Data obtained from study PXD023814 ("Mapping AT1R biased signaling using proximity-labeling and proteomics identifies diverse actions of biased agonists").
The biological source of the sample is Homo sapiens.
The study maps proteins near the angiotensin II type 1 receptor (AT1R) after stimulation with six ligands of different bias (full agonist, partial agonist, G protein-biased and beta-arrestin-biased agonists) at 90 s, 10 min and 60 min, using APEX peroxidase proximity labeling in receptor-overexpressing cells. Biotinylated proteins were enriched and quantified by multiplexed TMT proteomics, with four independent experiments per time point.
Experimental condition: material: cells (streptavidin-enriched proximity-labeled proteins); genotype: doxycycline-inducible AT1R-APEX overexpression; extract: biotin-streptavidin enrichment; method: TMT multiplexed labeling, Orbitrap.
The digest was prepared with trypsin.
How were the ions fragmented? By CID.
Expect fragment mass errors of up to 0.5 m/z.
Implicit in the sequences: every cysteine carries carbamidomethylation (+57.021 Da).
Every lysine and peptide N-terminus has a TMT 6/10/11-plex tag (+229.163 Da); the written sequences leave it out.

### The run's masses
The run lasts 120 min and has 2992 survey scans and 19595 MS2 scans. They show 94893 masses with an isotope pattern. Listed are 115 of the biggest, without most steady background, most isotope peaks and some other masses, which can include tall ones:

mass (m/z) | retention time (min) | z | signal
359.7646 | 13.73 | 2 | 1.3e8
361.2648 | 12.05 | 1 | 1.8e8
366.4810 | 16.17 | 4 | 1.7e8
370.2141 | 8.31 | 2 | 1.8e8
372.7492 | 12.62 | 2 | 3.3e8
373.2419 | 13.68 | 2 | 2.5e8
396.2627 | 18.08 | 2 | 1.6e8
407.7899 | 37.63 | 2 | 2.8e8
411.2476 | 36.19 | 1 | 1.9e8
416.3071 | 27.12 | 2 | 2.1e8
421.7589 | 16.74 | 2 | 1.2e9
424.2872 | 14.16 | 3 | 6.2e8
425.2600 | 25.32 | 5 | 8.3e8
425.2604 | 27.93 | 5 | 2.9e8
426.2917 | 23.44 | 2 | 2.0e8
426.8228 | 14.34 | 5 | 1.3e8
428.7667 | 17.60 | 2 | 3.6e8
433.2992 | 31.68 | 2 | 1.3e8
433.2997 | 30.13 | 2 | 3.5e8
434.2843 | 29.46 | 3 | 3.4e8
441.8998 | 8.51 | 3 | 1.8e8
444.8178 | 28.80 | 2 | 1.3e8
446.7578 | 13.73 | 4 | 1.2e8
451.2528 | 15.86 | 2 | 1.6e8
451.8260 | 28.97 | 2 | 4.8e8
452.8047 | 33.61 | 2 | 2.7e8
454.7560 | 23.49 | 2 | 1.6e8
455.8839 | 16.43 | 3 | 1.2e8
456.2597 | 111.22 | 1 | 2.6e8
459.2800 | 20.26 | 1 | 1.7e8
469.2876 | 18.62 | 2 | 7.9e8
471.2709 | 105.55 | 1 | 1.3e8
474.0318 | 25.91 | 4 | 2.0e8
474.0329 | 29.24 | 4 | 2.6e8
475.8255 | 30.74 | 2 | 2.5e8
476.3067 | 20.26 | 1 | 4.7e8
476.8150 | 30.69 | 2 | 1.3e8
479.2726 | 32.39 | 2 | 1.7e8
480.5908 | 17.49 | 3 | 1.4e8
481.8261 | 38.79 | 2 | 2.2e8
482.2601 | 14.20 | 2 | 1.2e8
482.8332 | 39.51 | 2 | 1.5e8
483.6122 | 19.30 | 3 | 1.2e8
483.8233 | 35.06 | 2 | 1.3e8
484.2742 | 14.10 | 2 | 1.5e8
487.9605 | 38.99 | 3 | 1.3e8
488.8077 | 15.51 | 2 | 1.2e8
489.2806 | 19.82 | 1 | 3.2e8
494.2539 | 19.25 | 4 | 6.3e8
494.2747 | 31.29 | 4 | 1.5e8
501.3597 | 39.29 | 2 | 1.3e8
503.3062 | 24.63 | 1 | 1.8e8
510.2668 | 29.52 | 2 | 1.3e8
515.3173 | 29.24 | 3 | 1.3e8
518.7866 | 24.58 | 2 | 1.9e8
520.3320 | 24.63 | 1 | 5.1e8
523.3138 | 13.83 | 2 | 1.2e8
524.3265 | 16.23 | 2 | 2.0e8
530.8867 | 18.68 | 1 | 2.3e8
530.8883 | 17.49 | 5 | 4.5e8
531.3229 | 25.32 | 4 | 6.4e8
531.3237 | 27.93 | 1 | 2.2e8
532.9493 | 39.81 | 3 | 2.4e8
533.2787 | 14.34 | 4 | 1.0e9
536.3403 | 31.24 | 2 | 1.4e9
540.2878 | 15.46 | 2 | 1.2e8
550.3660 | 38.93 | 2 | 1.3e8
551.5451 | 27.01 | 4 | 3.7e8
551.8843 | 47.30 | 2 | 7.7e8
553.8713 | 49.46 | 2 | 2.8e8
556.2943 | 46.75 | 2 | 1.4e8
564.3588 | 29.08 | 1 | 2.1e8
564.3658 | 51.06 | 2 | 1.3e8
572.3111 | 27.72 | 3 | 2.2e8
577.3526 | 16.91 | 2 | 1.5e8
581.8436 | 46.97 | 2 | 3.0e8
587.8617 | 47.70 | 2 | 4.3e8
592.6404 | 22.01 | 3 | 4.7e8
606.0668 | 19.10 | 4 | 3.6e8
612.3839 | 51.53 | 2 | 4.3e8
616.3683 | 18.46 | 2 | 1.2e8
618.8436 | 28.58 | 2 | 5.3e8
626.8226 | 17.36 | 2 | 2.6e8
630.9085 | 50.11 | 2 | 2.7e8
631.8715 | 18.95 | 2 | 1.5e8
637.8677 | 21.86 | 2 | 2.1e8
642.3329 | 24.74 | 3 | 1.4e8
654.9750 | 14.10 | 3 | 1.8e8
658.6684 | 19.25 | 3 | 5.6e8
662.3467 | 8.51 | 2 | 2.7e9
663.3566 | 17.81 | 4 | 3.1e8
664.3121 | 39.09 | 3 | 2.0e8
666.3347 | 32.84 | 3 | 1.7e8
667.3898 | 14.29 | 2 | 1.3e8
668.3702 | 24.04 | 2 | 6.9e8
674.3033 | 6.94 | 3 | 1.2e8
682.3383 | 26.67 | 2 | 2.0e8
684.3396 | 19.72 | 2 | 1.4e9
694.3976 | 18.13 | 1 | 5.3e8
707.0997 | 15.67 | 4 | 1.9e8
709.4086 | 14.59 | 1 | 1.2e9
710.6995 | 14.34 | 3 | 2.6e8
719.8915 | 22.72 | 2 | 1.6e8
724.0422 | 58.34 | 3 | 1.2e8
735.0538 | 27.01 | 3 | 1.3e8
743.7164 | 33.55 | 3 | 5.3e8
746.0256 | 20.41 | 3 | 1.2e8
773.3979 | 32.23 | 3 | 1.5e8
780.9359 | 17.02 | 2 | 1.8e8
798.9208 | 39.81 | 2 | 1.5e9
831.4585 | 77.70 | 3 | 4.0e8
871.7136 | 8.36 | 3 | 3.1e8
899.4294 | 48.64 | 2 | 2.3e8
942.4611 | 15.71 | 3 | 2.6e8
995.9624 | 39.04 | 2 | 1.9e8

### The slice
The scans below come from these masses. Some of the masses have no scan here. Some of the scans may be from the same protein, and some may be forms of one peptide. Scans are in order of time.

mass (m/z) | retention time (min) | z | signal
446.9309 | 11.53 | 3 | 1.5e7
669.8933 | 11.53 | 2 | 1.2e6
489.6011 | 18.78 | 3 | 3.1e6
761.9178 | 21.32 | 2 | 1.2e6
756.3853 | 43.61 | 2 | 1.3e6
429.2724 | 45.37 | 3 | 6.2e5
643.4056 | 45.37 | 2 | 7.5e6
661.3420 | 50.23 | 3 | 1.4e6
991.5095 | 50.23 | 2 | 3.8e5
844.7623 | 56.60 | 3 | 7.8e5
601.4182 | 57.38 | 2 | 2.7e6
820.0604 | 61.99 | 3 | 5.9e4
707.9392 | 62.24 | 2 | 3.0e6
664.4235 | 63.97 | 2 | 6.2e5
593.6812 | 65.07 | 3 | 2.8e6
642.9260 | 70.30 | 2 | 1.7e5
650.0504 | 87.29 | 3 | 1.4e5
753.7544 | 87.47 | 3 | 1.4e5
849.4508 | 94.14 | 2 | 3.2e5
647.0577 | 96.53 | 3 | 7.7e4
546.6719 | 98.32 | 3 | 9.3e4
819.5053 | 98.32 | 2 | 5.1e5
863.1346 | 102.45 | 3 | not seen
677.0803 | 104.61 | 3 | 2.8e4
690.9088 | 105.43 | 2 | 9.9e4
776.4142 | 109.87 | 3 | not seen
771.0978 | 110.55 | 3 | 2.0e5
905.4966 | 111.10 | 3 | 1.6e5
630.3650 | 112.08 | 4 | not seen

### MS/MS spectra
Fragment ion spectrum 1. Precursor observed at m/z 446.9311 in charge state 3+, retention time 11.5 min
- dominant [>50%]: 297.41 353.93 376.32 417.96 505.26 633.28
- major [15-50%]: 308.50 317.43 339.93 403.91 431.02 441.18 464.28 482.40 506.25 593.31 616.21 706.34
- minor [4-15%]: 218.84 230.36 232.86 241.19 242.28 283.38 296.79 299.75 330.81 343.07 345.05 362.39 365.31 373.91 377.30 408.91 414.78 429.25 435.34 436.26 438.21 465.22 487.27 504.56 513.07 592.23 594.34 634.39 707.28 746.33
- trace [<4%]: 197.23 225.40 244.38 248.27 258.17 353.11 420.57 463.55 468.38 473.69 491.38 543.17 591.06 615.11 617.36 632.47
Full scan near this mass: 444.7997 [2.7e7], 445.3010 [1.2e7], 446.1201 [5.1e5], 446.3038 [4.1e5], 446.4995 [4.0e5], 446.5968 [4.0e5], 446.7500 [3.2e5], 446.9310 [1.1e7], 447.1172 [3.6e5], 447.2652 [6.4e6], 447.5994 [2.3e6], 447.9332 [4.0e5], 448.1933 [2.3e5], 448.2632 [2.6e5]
Peptide candidates:
  PHEIQEK | confident
Source protein: ADP-ribosylation factor 6 (ARF6, P62330)
Fragment annotation: 232.86 -> b2++, 297.41 -> b3++, 317.43 -> y3++, 353.93 -> b4++, 373.91 -> y4++, 376.32 -> y1, 377.30 -> y1 13C, 417.96 -> b5++, 429.25 -> y5-H2O++, 438.21 -> y5++, 441.18 -> prec-H2O+++, 464.28 -> b2, 465.22 -> b2 13C, 482.40 -> b6++, 487.27 -> y2-H2O, 505.26 -> y2, 506.25 -> y2 13C, 593.31 -> b3, 594.34 -> b3 13C, 633.28 -> y3, 634.39 -> y3 13C, 706.34 -> b4, 707.28 -> b4 13C

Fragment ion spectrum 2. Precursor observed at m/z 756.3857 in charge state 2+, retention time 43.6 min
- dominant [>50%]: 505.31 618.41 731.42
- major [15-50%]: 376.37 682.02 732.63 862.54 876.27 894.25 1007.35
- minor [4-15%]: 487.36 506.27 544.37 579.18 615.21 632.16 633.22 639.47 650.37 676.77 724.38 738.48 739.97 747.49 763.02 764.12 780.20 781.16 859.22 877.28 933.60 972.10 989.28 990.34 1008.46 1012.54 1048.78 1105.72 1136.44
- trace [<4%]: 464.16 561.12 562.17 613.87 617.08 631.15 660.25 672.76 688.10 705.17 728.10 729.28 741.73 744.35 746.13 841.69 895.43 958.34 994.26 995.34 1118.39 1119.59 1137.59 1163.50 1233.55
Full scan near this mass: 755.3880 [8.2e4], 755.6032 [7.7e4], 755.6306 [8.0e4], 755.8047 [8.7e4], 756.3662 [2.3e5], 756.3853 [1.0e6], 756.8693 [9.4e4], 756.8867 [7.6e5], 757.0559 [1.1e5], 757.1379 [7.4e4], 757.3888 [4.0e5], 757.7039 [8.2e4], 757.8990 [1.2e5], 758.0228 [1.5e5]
Peptide candidates:
  DCLTCQEK | possible
Source protein: Prepronociceptin (PNOC, Q13519), if the peptide is right
Fragment annotation: 376.37 -> y1, 505.31 -> y2, 506.27 -> y2 13C, 618.41 -> b3, 747.49 -> prec-H2O++, 876.27 -> y5-H2O, 877.28 -> y5-H2O 13C, 894.25 -> y5, 895.43 -> y5 13C, 989.28 -> b6-H2O, 1007.35 -> b6 or y6, 1118.39 -> b7-H2O, 1136.44 -> b7, 1137.59 -> b7 13C

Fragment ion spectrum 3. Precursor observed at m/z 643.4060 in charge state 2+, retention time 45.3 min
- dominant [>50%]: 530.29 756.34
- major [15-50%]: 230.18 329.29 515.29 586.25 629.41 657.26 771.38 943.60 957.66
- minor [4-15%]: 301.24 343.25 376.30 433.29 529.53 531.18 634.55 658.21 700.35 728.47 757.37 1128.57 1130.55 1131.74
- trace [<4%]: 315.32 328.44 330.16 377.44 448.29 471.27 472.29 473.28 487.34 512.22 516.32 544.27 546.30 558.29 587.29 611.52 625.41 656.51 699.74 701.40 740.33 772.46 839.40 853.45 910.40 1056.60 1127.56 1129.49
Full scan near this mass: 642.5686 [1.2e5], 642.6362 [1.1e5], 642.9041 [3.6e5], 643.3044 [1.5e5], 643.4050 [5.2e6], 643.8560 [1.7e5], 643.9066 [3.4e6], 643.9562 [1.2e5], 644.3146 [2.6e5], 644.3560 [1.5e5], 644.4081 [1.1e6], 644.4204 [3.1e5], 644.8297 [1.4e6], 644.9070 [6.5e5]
Peptide candidates:
  VWAAVPGK | confident
Source protein: Profilin-1 (PFN1, P07737)
Fragment annotation: 301.24 -> a1, 315.32 -> y4++, 329.29 -> b1, 376.30 -> y1, 377.44 -> y1 13C, 433.29 -> y2, 487.34 -> a2, 515.29 -> b2, 516.32 -> b2 13C, 530.29 -> y3, 531.18 -> y3 13C, 558.29 -> a3, 586.25 -> b3, 587.29 -> b3 13C, 629.41 -> y4, 634.55 -> prec-H2O++, 657.26 -> b4, 658.21 -> b4 13C, 700.35 -> y5, 701.40 -> y5 13C, 728.47 -> a5, 756.34 -> b5, 757.37 -> b5 13C, 771.38 -> y6, 772.46 -> y6 13C, 853.45 -> b6, 910.40 -> b7, 957.66 -> y7

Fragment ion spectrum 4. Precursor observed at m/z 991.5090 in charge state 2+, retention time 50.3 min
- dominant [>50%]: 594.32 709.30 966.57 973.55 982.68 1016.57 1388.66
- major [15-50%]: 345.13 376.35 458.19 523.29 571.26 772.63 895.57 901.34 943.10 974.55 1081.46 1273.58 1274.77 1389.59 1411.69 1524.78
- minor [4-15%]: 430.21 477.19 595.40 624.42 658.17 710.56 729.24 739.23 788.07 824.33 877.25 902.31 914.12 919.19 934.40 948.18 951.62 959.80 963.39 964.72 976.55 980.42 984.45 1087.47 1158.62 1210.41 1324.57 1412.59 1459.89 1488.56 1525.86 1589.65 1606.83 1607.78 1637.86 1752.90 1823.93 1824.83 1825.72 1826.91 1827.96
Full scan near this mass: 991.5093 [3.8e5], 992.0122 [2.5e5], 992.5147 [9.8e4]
Peptide candidates:
  DLLSNEDAADDAFK | confident
Source protein: Sodium-dependent neutral amino acid transporter B(0)AT2 (SLC6A15, Q9H2J7)
Fragment annotation: 345.13 -> b1, 376.35 -> y1, 430.21 -> a2, 458.19 -> b2, 523.29 -> y2, 571.26 -> b3, 594.32 -> y3, 595.40 -> y3 13C, 658.17 -> b4, 709.30 -> y4, 772.63 -> b5, 824.33 -> y5, 877.25 -> y6-H2O, 895.57 -> y6, 901.34 -> b6, 902.31 -> b6 13C, 966.57 -> y7, 982.68 -> prec-H2O++, 1016.57 -> b7, 1081.46 -> y8, 1087.47 -> b8, 1158.62 -> b9, 1210.41 -> y9, 1273.58 -> b10, 1274.77 -> b10 13C, 1324.57 -> y10, 1388.66 -> b11, 1389.59 -> b11 13C, 1411.69 -> y11, 1412.59 -> y11 13C, 1524.78 -> y12, 1525.86 -> y12 13C, 1589.65 -> b13-NH3, 1606.83 -> b13, 1607.78 -> b13 13C, 1637.86 -> y13

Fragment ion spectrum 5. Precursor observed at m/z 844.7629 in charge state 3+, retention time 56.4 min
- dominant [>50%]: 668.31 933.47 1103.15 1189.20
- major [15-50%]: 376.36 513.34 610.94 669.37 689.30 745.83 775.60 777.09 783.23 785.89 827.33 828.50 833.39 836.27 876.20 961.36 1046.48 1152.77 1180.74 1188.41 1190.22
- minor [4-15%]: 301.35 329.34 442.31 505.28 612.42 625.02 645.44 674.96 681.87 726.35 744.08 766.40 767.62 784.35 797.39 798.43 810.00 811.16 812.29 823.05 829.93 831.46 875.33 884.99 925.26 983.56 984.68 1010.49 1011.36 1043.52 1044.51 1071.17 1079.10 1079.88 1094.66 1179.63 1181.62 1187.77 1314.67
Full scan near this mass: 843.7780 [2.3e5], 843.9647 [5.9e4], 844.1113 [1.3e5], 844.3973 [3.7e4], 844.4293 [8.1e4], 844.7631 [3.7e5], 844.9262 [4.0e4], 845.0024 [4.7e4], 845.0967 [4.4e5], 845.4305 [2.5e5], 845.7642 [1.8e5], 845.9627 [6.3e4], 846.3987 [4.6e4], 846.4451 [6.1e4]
Peptide candidates:
  VLAVNQENEQLMEDYEK, carrying a sodium ion in place of a proton (+21.982 Da) at an undetermined site | probable
Source protein: Alpha-actinin-1 (ACTN1, P12814)
Fragment annotation: 301.35 -> a1, 329.34 -> b1, 376.36 -> y1, 442.31 -> b2, 505.28 -> y2, 513.34 -> b3, 612.42 -> b4, 625.02 -> b9++, 668.31 -> y3, 669.37 -> y3 13C, 689.30 -> b10++, 726.35 -> b5, 745.83 -> b11++, 766.40 -> y4-NH3 or y10-H2O++, 775.60 -> y10++, 783.23 -> y4, 784.35 -> y4 13C, 875.33 -> b13++, 961.36 -> y13++, 983.56 -> b7, 984.68 -> b7 13C, 1010.49 -> y14++, 1043.52 -> y6, 1046.48 -> y15++, 1079.10 -> b16++

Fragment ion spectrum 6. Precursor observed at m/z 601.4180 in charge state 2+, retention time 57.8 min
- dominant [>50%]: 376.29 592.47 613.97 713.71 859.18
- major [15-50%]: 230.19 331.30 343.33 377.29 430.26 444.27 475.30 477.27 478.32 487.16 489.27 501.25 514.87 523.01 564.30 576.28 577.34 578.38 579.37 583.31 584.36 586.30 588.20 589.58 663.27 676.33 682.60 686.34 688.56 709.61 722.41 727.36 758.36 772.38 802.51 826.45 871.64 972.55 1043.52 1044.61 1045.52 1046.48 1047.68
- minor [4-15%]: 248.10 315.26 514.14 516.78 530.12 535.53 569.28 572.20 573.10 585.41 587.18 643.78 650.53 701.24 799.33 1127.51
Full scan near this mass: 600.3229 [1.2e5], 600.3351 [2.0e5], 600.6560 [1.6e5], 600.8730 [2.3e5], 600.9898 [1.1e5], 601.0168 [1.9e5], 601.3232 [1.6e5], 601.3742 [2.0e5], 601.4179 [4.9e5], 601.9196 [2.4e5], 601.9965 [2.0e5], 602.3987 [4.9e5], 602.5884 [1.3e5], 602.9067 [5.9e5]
Peptide candidates:
  TLAVLVK | possible
  TLGLLVK | unlikely
The fragments do not clearly separate these candidates.
Fragment annotation, assuming the first: 331.30 -> b1, 376.29 -> y1, 377.29 -> y1 13C, 444.27 -> b2, 475.30 -> y2, 487.16 -> a3, 588.20 -> y3, 592.47 -> prec-H2O++, 727.36 -> b5, 758.36 -> y5, 826.45 -> b6, 871.64 -> y6

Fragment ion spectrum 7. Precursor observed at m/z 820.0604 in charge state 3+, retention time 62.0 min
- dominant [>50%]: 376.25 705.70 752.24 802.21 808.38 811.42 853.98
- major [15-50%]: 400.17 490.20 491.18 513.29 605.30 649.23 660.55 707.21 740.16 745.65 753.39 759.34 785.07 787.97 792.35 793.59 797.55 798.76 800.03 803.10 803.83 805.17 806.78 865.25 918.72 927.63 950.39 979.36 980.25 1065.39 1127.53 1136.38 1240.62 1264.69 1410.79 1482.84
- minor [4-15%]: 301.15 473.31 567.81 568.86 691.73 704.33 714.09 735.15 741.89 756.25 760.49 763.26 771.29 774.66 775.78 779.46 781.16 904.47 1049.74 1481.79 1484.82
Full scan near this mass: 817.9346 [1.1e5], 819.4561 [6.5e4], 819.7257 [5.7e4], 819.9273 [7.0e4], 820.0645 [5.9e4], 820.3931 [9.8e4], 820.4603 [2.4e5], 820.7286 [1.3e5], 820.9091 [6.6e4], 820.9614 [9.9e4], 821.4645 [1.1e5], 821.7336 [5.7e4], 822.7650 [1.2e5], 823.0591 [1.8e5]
Peptide candidates:
  DDLMDMDASQQNLFDNK | confident
Source protein: Huntingtin-interacting protein 1 (HIP1, O00291)
Fragment annotation: 376.25 -> y1, 473.31 -> y2-NH3, 490.20 -> y2, 568.86 -> b8++, 605.30 -> y3, 704.33 -> b4, 740.16 -> b11++, 752.24 -> y4, 753.39 -> y4 13C, 797.55 -> b12++, 811.42 -> y12-H2O++, 853.98 -> b13++, 865.25 -> y5, 927.63 -> b14++, 950.39 -> b6, 979.36 -> y6, 1065.39 -> b7, 1136.38 -> b8

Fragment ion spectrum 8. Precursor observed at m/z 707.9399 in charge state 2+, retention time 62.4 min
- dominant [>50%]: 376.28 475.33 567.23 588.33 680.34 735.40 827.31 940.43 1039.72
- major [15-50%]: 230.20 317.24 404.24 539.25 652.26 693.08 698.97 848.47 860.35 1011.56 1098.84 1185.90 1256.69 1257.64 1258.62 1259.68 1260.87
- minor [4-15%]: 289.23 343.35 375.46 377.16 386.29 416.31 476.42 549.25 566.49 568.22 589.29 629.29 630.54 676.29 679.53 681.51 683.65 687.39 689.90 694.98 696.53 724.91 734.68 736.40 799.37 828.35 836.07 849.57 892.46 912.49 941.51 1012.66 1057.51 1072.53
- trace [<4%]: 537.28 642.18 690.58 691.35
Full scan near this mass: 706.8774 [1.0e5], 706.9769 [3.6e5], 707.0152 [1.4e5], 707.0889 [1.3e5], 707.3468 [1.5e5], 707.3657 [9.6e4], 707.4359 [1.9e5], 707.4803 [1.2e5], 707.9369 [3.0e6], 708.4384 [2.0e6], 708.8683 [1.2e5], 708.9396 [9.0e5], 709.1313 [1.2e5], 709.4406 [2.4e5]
Peptide candidates:
  SSYLFIVK | confident
Source protein: Sodium-coupled neutral amino acid symporter 2 (SLC38A2, Q96QD8)
Fragment annotation: 289.23 -> a1, 317.24 -> b1, 376.28 -> y1 or a2, 386.29 -> b2-H2O, 404.24 -> b2, 475.33 -> y2, 476.42 -> y2 13C, 539.25 -> a3, 549.25 -> b3-H2O, 567.23 -> b3, 568.22 -> b3 13C, 588.33 -> y3, 589.29 -> y3 13C, 652.26 -> a4, 680.34 -> b4, 681.51 -> b4 13C, 698.97 -> prec-H2O++, 735.40 -> y4, 736.40 -> y4 13C, 799.37 -> a5, 827.31 -> b5, 828.35 -> b5 13C, 848.47 -> y5, 849.57 -> y5 13C, 912.49 -> a6, 940.43 -> b6, 941.51 -> b6 13C, 1011.56 -> y6, 1012.66 -> y6 13C, 1039.72 -> b7, 1098.84 -> y7

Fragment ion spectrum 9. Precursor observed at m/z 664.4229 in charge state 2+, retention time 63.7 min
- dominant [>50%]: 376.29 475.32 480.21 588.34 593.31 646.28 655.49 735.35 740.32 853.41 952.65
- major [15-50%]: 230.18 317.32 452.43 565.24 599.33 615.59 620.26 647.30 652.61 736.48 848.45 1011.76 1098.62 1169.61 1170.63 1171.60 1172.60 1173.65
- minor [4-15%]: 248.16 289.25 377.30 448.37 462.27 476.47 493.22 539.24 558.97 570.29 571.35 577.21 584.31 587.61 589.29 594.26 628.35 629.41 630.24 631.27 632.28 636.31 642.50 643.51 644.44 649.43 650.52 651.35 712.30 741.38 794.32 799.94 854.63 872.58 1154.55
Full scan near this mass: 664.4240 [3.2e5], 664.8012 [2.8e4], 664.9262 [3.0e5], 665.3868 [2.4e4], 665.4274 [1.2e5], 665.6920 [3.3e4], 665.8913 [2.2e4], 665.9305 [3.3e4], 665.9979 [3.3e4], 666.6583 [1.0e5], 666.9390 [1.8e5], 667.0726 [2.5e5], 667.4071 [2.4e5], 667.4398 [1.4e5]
Against scan 8, the neutral mass is about 87.03 Da lighter. The peaks in common include that scan's b1, y2, y3, y4, y5 and y6. Moved by the same mass: that scan's b3 to 480.21 (b2 here), b4 to 593.31 (b3 here), b5 to 740.32 (b4 here), b6 to 853.41 (b5 here), b7 to 952.65 (b6 here).
Peptide candidates:
  SYLFIVK | confident
Source protein: Sodium-coupled neutral amino acid symporter 2 (SLC38A2, Q96QD8) (or a close relative)
Fragment annotation: 289.25 -> a1, 317.32 -> b1, 376.29 -> y1, 377.30 -> y1 13C, 462.27 -> b2-H2O, 475.32 -> y2, 476.47 -> y2 13C, 480.21 -> b2, 565.24 -> a3, 570.29 -> y3-H2O, 571.35 -> y3-NH3, 588.34 -> y3, 589.29 -> y3 13C, 593.31 -> b3, 594.26 -> b3 13C, 655.49 -> prec-H2O++, 735.35 -> y4, 736.48 -> y4 13C, 740.32 -> b4, 741.38 -> b4 13C, 848.45 -> y5, 853.41 -> b5, 952.65 -> b6, 1011.76 -> y6

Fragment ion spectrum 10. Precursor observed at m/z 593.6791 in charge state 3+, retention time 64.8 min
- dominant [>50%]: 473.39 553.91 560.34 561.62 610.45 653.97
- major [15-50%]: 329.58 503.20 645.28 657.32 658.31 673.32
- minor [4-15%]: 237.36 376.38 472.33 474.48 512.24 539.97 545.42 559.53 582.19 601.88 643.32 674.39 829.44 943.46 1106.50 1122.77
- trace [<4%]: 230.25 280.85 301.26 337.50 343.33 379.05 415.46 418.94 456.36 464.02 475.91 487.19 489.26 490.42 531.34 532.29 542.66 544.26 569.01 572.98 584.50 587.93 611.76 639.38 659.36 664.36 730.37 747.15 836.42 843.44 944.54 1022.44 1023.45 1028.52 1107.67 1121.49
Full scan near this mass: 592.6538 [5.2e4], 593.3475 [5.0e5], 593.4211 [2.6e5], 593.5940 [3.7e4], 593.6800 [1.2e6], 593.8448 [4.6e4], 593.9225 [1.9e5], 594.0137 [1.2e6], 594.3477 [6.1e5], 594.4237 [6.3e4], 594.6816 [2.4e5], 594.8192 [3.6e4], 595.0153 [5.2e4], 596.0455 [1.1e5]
Peptide candidates:
  GSIGVWNYISPK | confident
Source protein: Sodium-dependent neutral amino acid transporter B(0)AT2 (SLC6A15, Q9H2J7)
Fragment annotation: 472.33 -> b7++, 473.39 -> y2, 474.48 -> y2 13C, 475.91 -> y6++, 544.26 -> b4, 553.91 -> b8++, 560.34 -> y3, 569.01 -> y7++, 610.45 -> b9++, 643.32 -> b5, 645.28 -> b10-H2O++ or b10-NH3++, 653.97 -> b10++, 673.32 -> y4, 674.39 -> y4 13C, 829.44 -> b6, 836.42 -> y5, 943.46 -> b7, 944.54 -> b7 13C, 1106.50 -> b8, 1107.67 -> b8 13C

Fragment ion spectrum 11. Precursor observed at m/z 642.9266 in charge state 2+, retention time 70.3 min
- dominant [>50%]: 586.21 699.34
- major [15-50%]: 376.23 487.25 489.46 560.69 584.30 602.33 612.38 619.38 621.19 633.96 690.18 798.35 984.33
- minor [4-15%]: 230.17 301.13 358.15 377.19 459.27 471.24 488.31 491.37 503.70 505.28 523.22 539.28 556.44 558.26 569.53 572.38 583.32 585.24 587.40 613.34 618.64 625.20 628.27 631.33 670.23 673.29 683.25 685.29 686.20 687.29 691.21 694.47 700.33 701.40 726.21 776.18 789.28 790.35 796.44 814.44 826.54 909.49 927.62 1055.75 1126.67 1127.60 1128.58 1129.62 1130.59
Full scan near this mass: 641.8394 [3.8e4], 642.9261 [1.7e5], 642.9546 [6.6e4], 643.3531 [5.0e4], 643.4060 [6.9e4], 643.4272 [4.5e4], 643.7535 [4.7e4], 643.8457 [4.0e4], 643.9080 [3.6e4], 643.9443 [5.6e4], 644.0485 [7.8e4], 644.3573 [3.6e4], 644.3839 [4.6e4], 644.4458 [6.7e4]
Peptide candidates:
  AWVPLLK | confident
Source protein: Dedicator of cytokinesis protein 11 (DOCK11, Q5JSL3)
Fragment annotation: 301.13 -> b1, 358.15 -> y1-H2O, 376.23 -> y1, 377.19 -> y1 13C, 459.27 -> a2, 471.24 -> y2-H2O, 487.25 -> b2, 488.31 -> b2 13C, 489.46 -> y2, 558.26 -> a3, 584.30 -> y3-H2O, 586.21 -> b3, 587.40 -> b3 13C, 602.33 -> y3, 633.96 -> prec-H2O++, 683.25 -> b4, 699.34 -> y4, 700.33 -> y4 13C, 796.44 -> b5, 798.35 -> y5, 909.49 -> b6, 984.33 -> y6

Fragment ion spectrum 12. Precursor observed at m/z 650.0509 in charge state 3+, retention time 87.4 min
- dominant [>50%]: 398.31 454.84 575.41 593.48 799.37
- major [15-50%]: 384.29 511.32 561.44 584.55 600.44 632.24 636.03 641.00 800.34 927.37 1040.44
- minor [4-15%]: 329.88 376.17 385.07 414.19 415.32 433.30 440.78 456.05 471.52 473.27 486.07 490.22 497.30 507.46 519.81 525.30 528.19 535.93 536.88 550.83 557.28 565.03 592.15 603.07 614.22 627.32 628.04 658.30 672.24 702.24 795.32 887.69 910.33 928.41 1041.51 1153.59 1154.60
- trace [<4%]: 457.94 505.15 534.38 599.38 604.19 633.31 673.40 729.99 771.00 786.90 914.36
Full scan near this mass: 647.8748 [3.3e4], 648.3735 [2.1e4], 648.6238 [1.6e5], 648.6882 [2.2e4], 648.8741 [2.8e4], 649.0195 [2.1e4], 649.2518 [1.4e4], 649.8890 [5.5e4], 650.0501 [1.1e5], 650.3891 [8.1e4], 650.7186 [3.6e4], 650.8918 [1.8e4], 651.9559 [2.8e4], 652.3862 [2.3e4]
Peptide candidates:
  ALFPHLLQPVLWER | confident
Source protein: Exportin-2 (CSE1L, P55060)
Fragment annotation: 398.31 -> b5++, 414.19 -> b2, 454.84 -> b6++, 490.22 -> y3, 511.32 -> b7++, 561.44 -> b3, 575.41 -> b8++, 658.30 -> b4, 702.24 -> y5, 729.99 -> b11++, 795.32 -> b5, 799.37 -> y6, 800.34 -> y6 13C, 927.37 -> y7, 928.41 -> y7 13C, 1040.44 -> y8, 1041.51 -> y8 13C, 1153.59 -> y9, 1154.60 -> y9 13C

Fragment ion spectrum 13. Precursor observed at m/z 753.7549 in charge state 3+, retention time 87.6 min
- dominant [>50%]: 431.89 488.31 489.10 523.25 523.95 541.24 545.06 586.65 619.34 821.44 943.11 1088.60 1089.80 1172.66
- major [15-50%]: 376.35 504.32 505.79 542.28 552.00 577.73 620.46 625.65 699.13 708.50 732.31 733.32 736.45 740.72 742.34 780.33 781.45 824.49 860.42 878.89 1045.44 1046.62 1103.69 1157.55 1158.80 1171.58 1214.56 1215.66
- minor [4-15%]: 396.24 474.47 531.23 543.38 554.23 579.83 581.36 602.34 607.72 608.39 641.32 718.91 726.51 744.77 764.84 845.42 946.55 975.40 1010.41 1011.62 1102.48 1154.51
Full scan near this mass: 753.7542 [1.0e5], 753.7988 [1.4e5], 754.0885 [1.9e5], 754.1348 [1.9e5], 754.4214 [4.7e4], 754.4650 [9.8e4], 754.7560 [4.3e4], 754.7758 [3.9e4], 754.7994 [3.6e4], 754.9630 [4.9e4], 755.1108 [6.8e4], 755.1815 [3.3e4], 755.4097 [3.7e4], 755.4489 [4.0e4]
Peptide candidates:
  AELPLAWFGPPAPAAPPTAR | probable
Source protein: Transmembrane protein 132E (TMEM132E, Q6IEE7)
Fragment annotation: 523.25 -> y11++, 541.24 -> y5, 542.28 -> y5 13C, 552.00 -> y12++, 625.65 -> y13++, 740.72 -> b12++, 780.33 -> y8, 781.45 -> y8 13C, 824.49 -> b6 or b14++, 860.42 -> b15++, 1010.41 -> b7, 1045.44 -> y11, 1102.48 -> y12, 1157.55 -> b8, 1214.56 -> b9

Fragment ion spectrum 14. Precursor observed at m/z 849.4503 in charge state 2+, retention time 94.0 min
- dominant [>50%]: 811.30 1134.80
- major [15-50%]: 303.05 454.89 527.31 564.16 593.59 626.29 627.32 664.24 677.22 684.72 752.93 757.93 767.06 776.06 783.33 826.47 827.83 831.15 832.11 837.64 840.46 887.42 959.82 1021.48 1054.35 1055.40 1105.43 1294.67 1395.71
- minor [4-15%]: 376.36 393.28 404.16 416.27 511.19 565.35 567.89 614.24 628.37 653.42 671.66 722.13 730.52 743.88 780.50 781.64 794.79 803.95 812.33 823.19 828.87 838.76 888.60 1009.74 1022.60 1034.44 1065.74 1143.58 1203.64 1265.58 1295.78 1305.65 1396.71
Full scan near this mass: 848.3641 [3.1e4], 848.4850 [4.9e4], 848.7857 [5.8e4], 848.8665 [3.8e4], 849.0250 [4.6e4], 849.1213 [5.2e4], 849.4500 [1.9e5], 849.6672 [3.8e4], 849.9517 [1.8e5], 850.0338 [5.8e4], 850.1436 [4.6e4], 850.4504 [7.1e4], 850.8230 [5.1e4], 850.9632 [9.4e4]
Peptide candidates:
  YSIAFPLLCTHF | confident
Source protein: Nck-associated protein 1 (NCKAP1, Q9Y2A7)
Fragment annotation: 303.05 -> y2, 393.28 -> b1, 404.16 -> y3, 564.16 -> y4, 653.42 -> y11++, 664.24 -> b4, 677.22 -> y5, 767.06 -> b11++, 783.33 -> a5, 811.30 -> b5, 812.33 -> b5 13C, 840.46 -> prec-H2O++, 887.42 -> y7, 888.60 -> y7 13C, 1021.48 -> b7, 1022.60 -> b7 13C, 1034.44 -> y8, 1105.43 -> y9, 1134.80 -> b8, 1294.67 -> b9, 1295.78 -> b9 13C, 1305.65 -> y11, 1395.71 -> b10, 1396.71 -> b10 13C

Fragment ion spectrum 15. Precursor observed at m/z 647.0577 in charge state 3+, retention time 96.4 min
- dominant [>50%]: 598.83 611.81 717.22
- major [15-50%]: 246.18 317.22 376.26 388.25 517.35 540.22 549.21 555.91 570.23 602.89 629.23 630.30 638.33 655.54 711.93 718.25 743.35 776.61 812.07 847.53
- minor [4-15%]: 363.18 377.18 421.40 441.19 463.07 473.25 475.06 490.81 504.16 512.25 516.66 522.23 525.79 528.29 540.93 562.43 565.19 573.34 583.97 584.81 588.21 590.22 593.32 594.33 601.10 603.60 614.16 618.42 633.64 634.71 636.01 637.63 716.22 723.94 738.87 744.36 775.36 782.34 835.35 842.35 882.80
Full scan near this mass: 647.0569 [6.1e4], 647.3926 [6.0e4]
Peptide candidates:
  QVLFPPSVVLLEAAAR | confident
Source protein: Protein phosphatase 1 regulatory subunit 16A (PPP1R16A, Q96I34)
Fragment annotation: 246.18 -> y2, 317.22 -> y3, 388.25 -> y4, 517.35 -> y5, 549.21 -> b8++, 570.23 -> b3, 598.83 -> b9++, 602.89 -> y12-H2O++, 611.81 -> y12++, 655.54 -> b10++, 711.93 -> b11++, 717.22 -> b4, 718.25 -> b4 13C, 743.35 -> y7, 744.36 -> y7 13C, 776.61 -> b12++, 812.07 -> b13++, 842.35 -> y8, 847.53 -> b14++

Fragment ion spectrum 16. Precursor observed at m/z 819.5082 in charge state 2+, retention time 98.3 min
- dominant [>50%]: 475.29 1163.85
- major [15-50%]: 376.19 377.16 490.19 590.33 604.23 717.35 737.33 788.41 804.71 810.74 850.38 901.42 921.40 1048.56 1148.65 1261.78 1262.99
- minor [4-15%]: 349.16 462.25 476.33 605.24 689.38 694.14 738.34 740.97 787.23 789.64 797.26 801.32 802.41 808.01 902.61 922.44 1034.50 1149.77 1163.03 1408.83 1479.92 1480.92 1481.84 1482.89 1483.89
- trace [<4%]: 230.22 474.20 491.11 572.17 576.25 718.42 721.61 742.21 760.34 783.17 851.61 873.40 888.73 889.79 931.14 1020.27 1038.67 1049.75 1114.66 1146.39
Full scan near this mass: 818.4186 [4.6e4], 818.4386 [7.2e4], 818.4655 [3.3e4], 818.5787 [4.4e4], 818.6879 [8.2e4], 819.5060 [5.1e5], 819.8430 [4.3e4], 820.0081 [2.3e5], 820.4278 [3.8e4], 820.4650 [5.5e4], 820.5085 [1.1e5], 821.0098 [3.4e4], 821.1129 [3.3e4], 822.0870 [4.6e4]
Peptide candidates:
  FINLALFDVK | confident
Source protein: Dedicator of cytokinesis protein 11 (DOCK11, Q5JSL3)
Fragment annotation: 349.16 -> a1, 376.19 -> y1, 377.16 -> b1, 462.25 -> a2, 475.29 -> y2, 476.33 -> y2 13C, 490.19 -> b2, 491.11 -> b2 13C, 576.25 -> a3, 590.33 -> y3, 604.23 -> b3, 605.24 -> b3 13C, 689.38 -> a4, 717.35 -> b4, 718.42 -> b4 13C, 737.33 -> y4, 738.34 -> y4 13C, 760.34 -> a5, 788.41 -> b5, 810.74 -> prec-H2O++, 850.38 -> y5, 873.40 -> a6, 901.42 -> b6, 902.61 -> b6 13C, 921.40 -> y6, 922.44 -> y6 13C, 1034.50 -> y7, 1048.56 -> b7, 1049.75 -> b7 13C, 1148.65 -> y8, 1149.77 -> y8 13C, 1261.78 -> y9

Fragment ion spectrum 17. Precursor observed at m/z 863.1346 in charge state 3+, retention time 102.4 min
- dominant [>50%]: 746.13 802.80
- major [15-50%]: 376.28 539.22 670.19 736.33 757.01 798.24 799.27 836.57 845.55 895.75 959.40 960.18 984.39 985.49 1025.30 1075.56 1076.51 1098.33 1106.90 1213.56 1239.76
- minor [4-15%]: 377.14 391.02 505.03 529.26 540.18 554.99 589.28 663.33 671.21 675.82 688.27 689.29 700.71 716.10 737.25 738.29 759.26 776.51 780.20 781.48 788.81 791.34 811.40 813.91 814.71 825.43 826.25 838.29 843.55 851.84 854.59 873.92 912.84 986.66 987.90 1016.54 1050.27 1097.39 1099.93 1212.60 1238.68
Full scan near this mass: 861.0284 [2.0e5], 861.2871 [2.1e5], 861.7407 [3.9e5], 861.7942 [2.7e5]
Peptide candidates:
  FVIFPIEYHDIWQMYK | confident
Source protein: Ribonucleoside-diphosphate reductase subunit M2 (RRM2, P31350)
Fragment annotation: 376.28 -> y1, 505.03 -> y9+++, 539.22 -> y2, 540.18 -> y2 13C, 589.28 -> b3, 670.19 -> y3, 671.21 -> y3 13C, 688.27 -> b9++, 736.33 -> b4, 737.25 -> b4 13C, 746.13 -> b10++, 757.01 -> y9++, 798.24 -> y4, 799.27 -> y4 13C, 802.80 -> b11++, 895.75 -> b12++, 959.40 -> b13++, 984.39 -> y5, 985.49 -> y5 13C, 1025.30 -> b14++, 1075.56 -> b7, 1097.39 -> y6, 1106.90 -> b15++, 1212.60 -> y7, 1238.68 -> b8

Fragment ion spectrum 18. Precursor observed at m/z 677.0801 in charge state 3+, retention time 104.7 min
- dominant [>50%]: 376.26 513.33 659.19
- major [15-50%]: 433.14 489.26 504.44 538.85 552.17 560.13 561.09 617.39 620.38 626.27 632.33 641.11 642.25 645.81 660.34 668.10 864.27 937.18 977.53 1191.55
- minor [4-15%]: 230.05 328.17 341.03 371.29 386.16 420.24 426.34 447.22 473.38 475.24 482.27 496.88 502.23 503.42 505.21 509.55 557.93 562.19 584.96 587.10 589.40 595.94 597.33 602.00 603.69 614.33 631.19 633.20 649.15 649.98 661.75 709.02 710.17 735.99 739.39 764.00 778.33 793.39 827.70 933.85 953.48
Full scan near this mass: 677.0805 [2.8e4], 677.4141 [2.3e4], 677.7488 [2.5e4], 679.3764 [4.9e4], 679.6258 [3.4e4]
Peptide candidates:
  PVYFQLVDVLLHK | confident
Source protein: Importin-13 (IPO13, O94829)
Fragment annotation: 376.26 -> y1, 426.34 -> b2, 489.26 -> b6++, 513.33 -> y2, 538.85 -> b7++, 589.40 -> b3, 626.27 -> y3, 645.81 -> b9++, 739.39 -> y4, 827.70 -> b12++, 864.27 -> b5, 953.48 -> y6, 977.53 -> b6, 1191.55 -> b8

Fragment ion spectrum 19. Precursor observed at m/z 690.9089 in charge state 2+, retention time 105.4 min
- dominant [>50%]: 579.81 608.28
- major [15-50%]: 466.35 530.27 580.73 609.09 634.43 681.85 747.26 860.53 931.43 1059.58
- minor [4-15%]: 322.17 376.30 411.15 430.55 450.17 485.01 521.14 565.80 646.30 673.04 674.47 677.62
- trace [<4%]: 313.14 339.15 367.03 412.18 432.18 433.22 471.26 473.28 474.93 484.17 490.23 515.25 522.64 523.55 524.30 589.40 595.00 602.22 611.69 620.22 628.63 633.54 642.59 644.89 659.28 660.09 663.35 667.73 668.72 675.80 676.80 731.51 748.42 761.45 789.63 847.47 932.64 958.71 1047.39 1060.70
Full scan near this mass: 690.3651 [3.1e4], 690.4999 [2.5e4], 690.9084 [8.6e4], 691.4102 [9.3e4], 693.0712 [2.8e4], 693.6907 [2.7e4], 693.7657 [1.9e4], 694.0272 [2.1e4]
Peptide candidates:
  LQYILAQVGF | confident
Source protein: Sodium-dependent neutral amino acid transporter B(0)AT2 (SLC6A15, Q9H2J7)
Fragment annotation: 322.17 -> y3, 432.18 -> y4-H2O, 450.17 -> y4, 471.26 -> b2, 521.14 -> y5, 634.43 -> b3 or y6, 681.85 -> prec-H2O++, 747.26 -> b4 or y7, 860.53 -> b5, 931.43 -> b6, 1059.58 -> b7, 1060.70 -> b7 13C

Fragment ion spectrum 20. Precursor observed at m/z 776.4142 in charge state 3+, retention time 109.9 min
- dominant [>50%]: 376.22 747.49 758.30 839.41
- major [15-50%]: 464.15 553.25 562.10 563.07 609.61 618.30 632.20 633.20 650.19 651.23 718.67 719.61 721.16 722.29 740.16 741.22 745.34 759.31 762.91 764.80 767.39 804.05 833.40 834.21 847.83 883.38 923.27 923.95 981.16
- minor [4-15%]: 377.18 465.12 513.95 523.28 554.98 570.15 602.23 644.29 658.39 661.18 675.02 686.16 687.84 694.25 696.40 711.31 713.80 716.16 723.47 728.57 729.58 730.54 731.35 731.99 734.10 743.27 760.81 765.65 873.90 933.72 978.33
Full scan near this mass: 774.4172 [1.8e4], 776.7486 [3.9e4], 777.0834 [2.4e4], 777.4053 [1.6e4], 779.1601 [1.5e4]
Peptide candidates:
  YDLLVSNAIQFLASVCER | confident
Source protein: Exportin-2 (CSE1L, P55060)
Fragment annotation: 464.15 -> y3, 465.12 -> y3 13C, 632.20 -> y5-H2O, 633.20 -> y5-NH3, 650.19 -> y5, 721.16 -> y6, 722.29 -> y6 13C, 747.49 -> b11++, 804.05 -> b12++, 833.40 -> b5, 839.41 -> b13++, 883.38 -> b14++

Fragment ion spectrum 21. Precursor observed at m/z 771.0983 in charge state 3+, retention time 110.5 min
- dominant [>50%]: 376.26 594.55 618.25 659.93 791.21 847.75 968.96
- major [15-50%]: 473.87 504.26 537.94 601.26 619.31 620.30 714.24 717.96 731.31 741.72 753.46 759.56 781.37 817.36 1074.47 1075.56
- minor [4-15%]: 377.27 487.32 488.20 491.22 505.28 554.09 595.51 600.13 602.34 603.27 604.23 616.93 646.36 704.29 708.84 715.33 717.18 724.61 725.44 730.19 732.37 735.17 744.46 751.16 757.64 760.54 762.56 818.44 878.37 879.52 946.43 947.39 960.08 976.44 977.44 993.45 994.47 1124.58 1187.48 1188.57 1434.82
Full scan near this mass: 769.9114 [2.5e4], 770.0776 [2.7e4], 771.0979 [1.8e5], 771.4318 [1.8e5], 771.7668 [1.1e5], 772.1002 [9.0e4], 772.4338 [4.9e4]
Peptide candidates:
  PYLTLEQLMDFINQK | confident
Source protein: 1-phosphatidylinositol 4,5-bisphosphate phosphodiesterase beta-3 (PLCB3, Q01970)
Fragment annotation: 376.26 -> y1, 377.27 -> y1 13C, 473.87 -> b6++, 487.32 -> y2-NH3, 504.26 -> y2, 505.28 -> y2 13C, 537.94 -> b7++, 594.55 -> b8++, 601.26 -> y3-NH3, 602.34 -> y3-NH3 13C, 618.25 -> y3, 659.93 -> b9++, 704.29 -> b4, 714.24 -> y4-NH3, 715.33 -> y4-NH3 13C, 717.18 -> b10++, 731.31 -> y4, 732.37 -> y4 13C, 791.21 -> b11++, 817.36 -> b5, 847.75 -> b12++, 878.37 -> y5, 879.52 -> y5 13C, 946.43 -> b6, 968.96 -> b14++, 976.44 -> y6-NH3, 977.44 -> y6-NH3 13C, 993.45 -> y6, 1074.47 -> b7, 1124.58 -> y7, 1187.48 -> b8

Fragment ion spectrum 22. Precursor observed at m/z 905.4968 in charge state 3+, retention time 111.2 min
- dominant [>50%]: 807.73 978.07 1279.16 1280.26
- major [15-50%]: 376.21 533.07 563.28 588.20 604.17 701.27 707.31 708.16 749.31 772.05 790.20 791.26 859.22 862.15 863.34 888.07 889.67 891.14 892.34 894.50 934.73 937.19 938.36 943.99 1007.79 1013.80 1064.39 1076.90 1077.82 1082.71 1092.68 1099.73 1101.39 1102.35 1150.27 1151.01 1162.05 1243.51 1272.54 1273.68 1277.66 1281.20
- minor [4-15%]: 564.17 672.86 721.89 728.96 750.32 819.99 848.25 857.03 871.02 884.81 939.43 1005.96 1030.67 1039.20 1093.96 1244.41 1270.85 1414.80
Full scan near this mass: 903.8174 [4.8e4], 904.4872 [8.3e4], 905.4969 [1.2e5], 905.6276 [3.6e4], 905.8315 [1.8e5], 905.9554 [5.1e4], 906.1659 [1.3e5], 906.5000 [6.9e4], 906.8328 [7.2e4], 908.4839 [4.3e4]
Peptide candidates: unknown

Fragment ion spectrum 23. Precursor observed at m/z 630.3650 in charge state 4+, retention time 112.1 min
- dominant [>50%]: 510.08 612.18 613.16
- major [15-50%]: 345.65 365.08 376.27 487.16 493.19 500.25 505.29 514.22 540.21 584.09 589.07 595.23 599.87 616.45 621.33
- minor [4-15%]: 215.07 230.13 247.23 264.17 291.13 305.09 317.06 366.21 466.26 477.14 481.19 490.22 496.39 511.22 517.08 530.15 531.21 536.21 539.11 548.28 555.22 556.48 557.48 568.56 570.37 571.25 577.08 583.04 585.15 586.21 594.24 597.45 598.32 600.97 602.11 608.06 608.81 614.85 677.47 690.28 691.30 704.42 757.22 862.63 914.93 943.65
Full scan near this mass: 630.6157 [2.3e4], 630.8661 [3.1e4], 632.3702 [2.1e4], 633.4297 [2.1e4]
Peptide candidates:
  DVTEVLILQLFSQIGPCK | probable
Source protein: Nucleolysin TIAR (TIAL1, Q01085)
Fragment annotation: 376.27 -> y1, 510.08 -> y7++, 536.21 -> y2, 612.18 -> b9-H2O++, 621.33 -> b9++, 677.47 -> b10++, 690.28 -> y4, 943.65 -> b15++

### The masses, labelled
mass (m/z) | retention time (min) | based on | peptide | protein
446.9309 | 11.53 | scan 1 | PHEIQEK | ARF6
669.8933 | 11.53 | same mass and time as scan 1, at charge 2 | PHEIQEK | ARF6
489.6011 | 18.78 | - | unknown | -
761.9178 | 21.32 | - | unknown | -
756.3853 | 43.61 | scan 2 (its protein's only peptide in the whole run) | DCLTCQEK (uncertain) | PNOC, if the peptide is right (rests on one peptide)
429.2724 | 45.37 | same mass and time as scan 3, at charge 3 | VWAAVPGK | PFN1
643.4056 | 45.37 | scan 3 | VWAAVPGK | PFN1
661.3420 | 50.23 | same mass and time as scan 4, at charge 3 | DLLSNEDAADDAFK | SLC6A15
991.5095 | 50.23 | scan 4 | DLLSNEDAADDAFK | SLC6A15
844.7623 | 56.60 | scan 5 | VLAVNQENEQLMEDYEK, carrying a sodium ion in place of a proton (+21.982 Da) at an undetermined site | ACTN1
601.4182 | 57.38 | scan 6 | TLAVLVK (only a guess) | -
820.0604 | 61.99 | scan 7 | DDLMDMDASQQNLFDNK | HIP1
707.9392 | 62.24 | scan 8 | SSYLFIVK | SLC38A2
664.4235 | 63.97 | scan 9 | SYLFIVK | SLC38A2 (or a close relative)
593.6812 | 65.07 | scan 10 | GSIGVWNYISPK | SLC6A15
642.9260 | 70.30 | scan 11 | AWVPLLK | DOCK11
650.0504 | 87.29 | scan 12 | ALFPHLLQPVLWER | CSE1L
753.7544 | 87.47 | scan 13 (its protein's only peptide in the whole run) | AELPLAWFGPPAPAAPPTAR | TMEM132E (rests on one peptide)
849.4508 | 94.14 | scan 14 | YSIAFPLLCTHF | NCKAP1
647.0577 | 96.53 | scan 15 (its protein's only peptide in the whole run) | QVLFPPSVVLLEAAAR | PPP1R16A (rests on one peptide)
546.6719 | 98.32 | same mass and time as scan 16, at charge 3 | FINLALFDVK | DOCK11
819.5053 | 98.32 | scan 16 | FINLALFDVK | DOCK11
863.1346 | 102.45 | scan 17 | FVIFPIEYHDIWQMYK | RRM2
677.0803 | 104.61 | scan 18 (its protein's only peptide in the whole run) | PVYFQLVDVLLHK | IPO13 (rests on one peptide)
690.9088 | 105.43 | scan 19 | LQYILAQVGF | SLC6A15
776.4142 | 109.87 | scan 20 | YDLLVSNAIQFLASVCER | CSE1L
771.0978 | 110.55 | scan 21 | PYLTLEQLMDFINQK | PLCB3
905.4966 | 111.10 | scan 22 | unknown | -
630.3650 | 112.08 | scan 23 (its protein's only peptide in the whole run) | DVTEVLILQLFSQIGPCK | TIAL1 (rests on one peptide)

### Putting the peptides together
- Scans 4, 10 and 19: 3 peptides of Sodium-dependent neutral amino acid transporter B(0)AT2 (SLC6A15, Q9H2J7). These scans cover residues 22-35, 68-77 and 128-139 of its 730 residues.
- Scans 8 and 9: 2 peptides of Sodium-coupled neutral amino acid symporter 2 (SLC38A2, Q96QD8). These scans cover residues 163-170 of its 506 residues. 1 of the peptides could also come from a close relative.
- Scans 11 and 16: 2 peptides of Dedicator of cytokinesis protein 11 (DOCK11, Q5JSL3). These scans cover residues 397-406 and 758-764 of its 2073 residues.
- Scans 12 and 20: 2 peptides of Exportin-2 (CSE1L, P55060). These scans cover residues 310-327 and 684-697 of its 971 residues.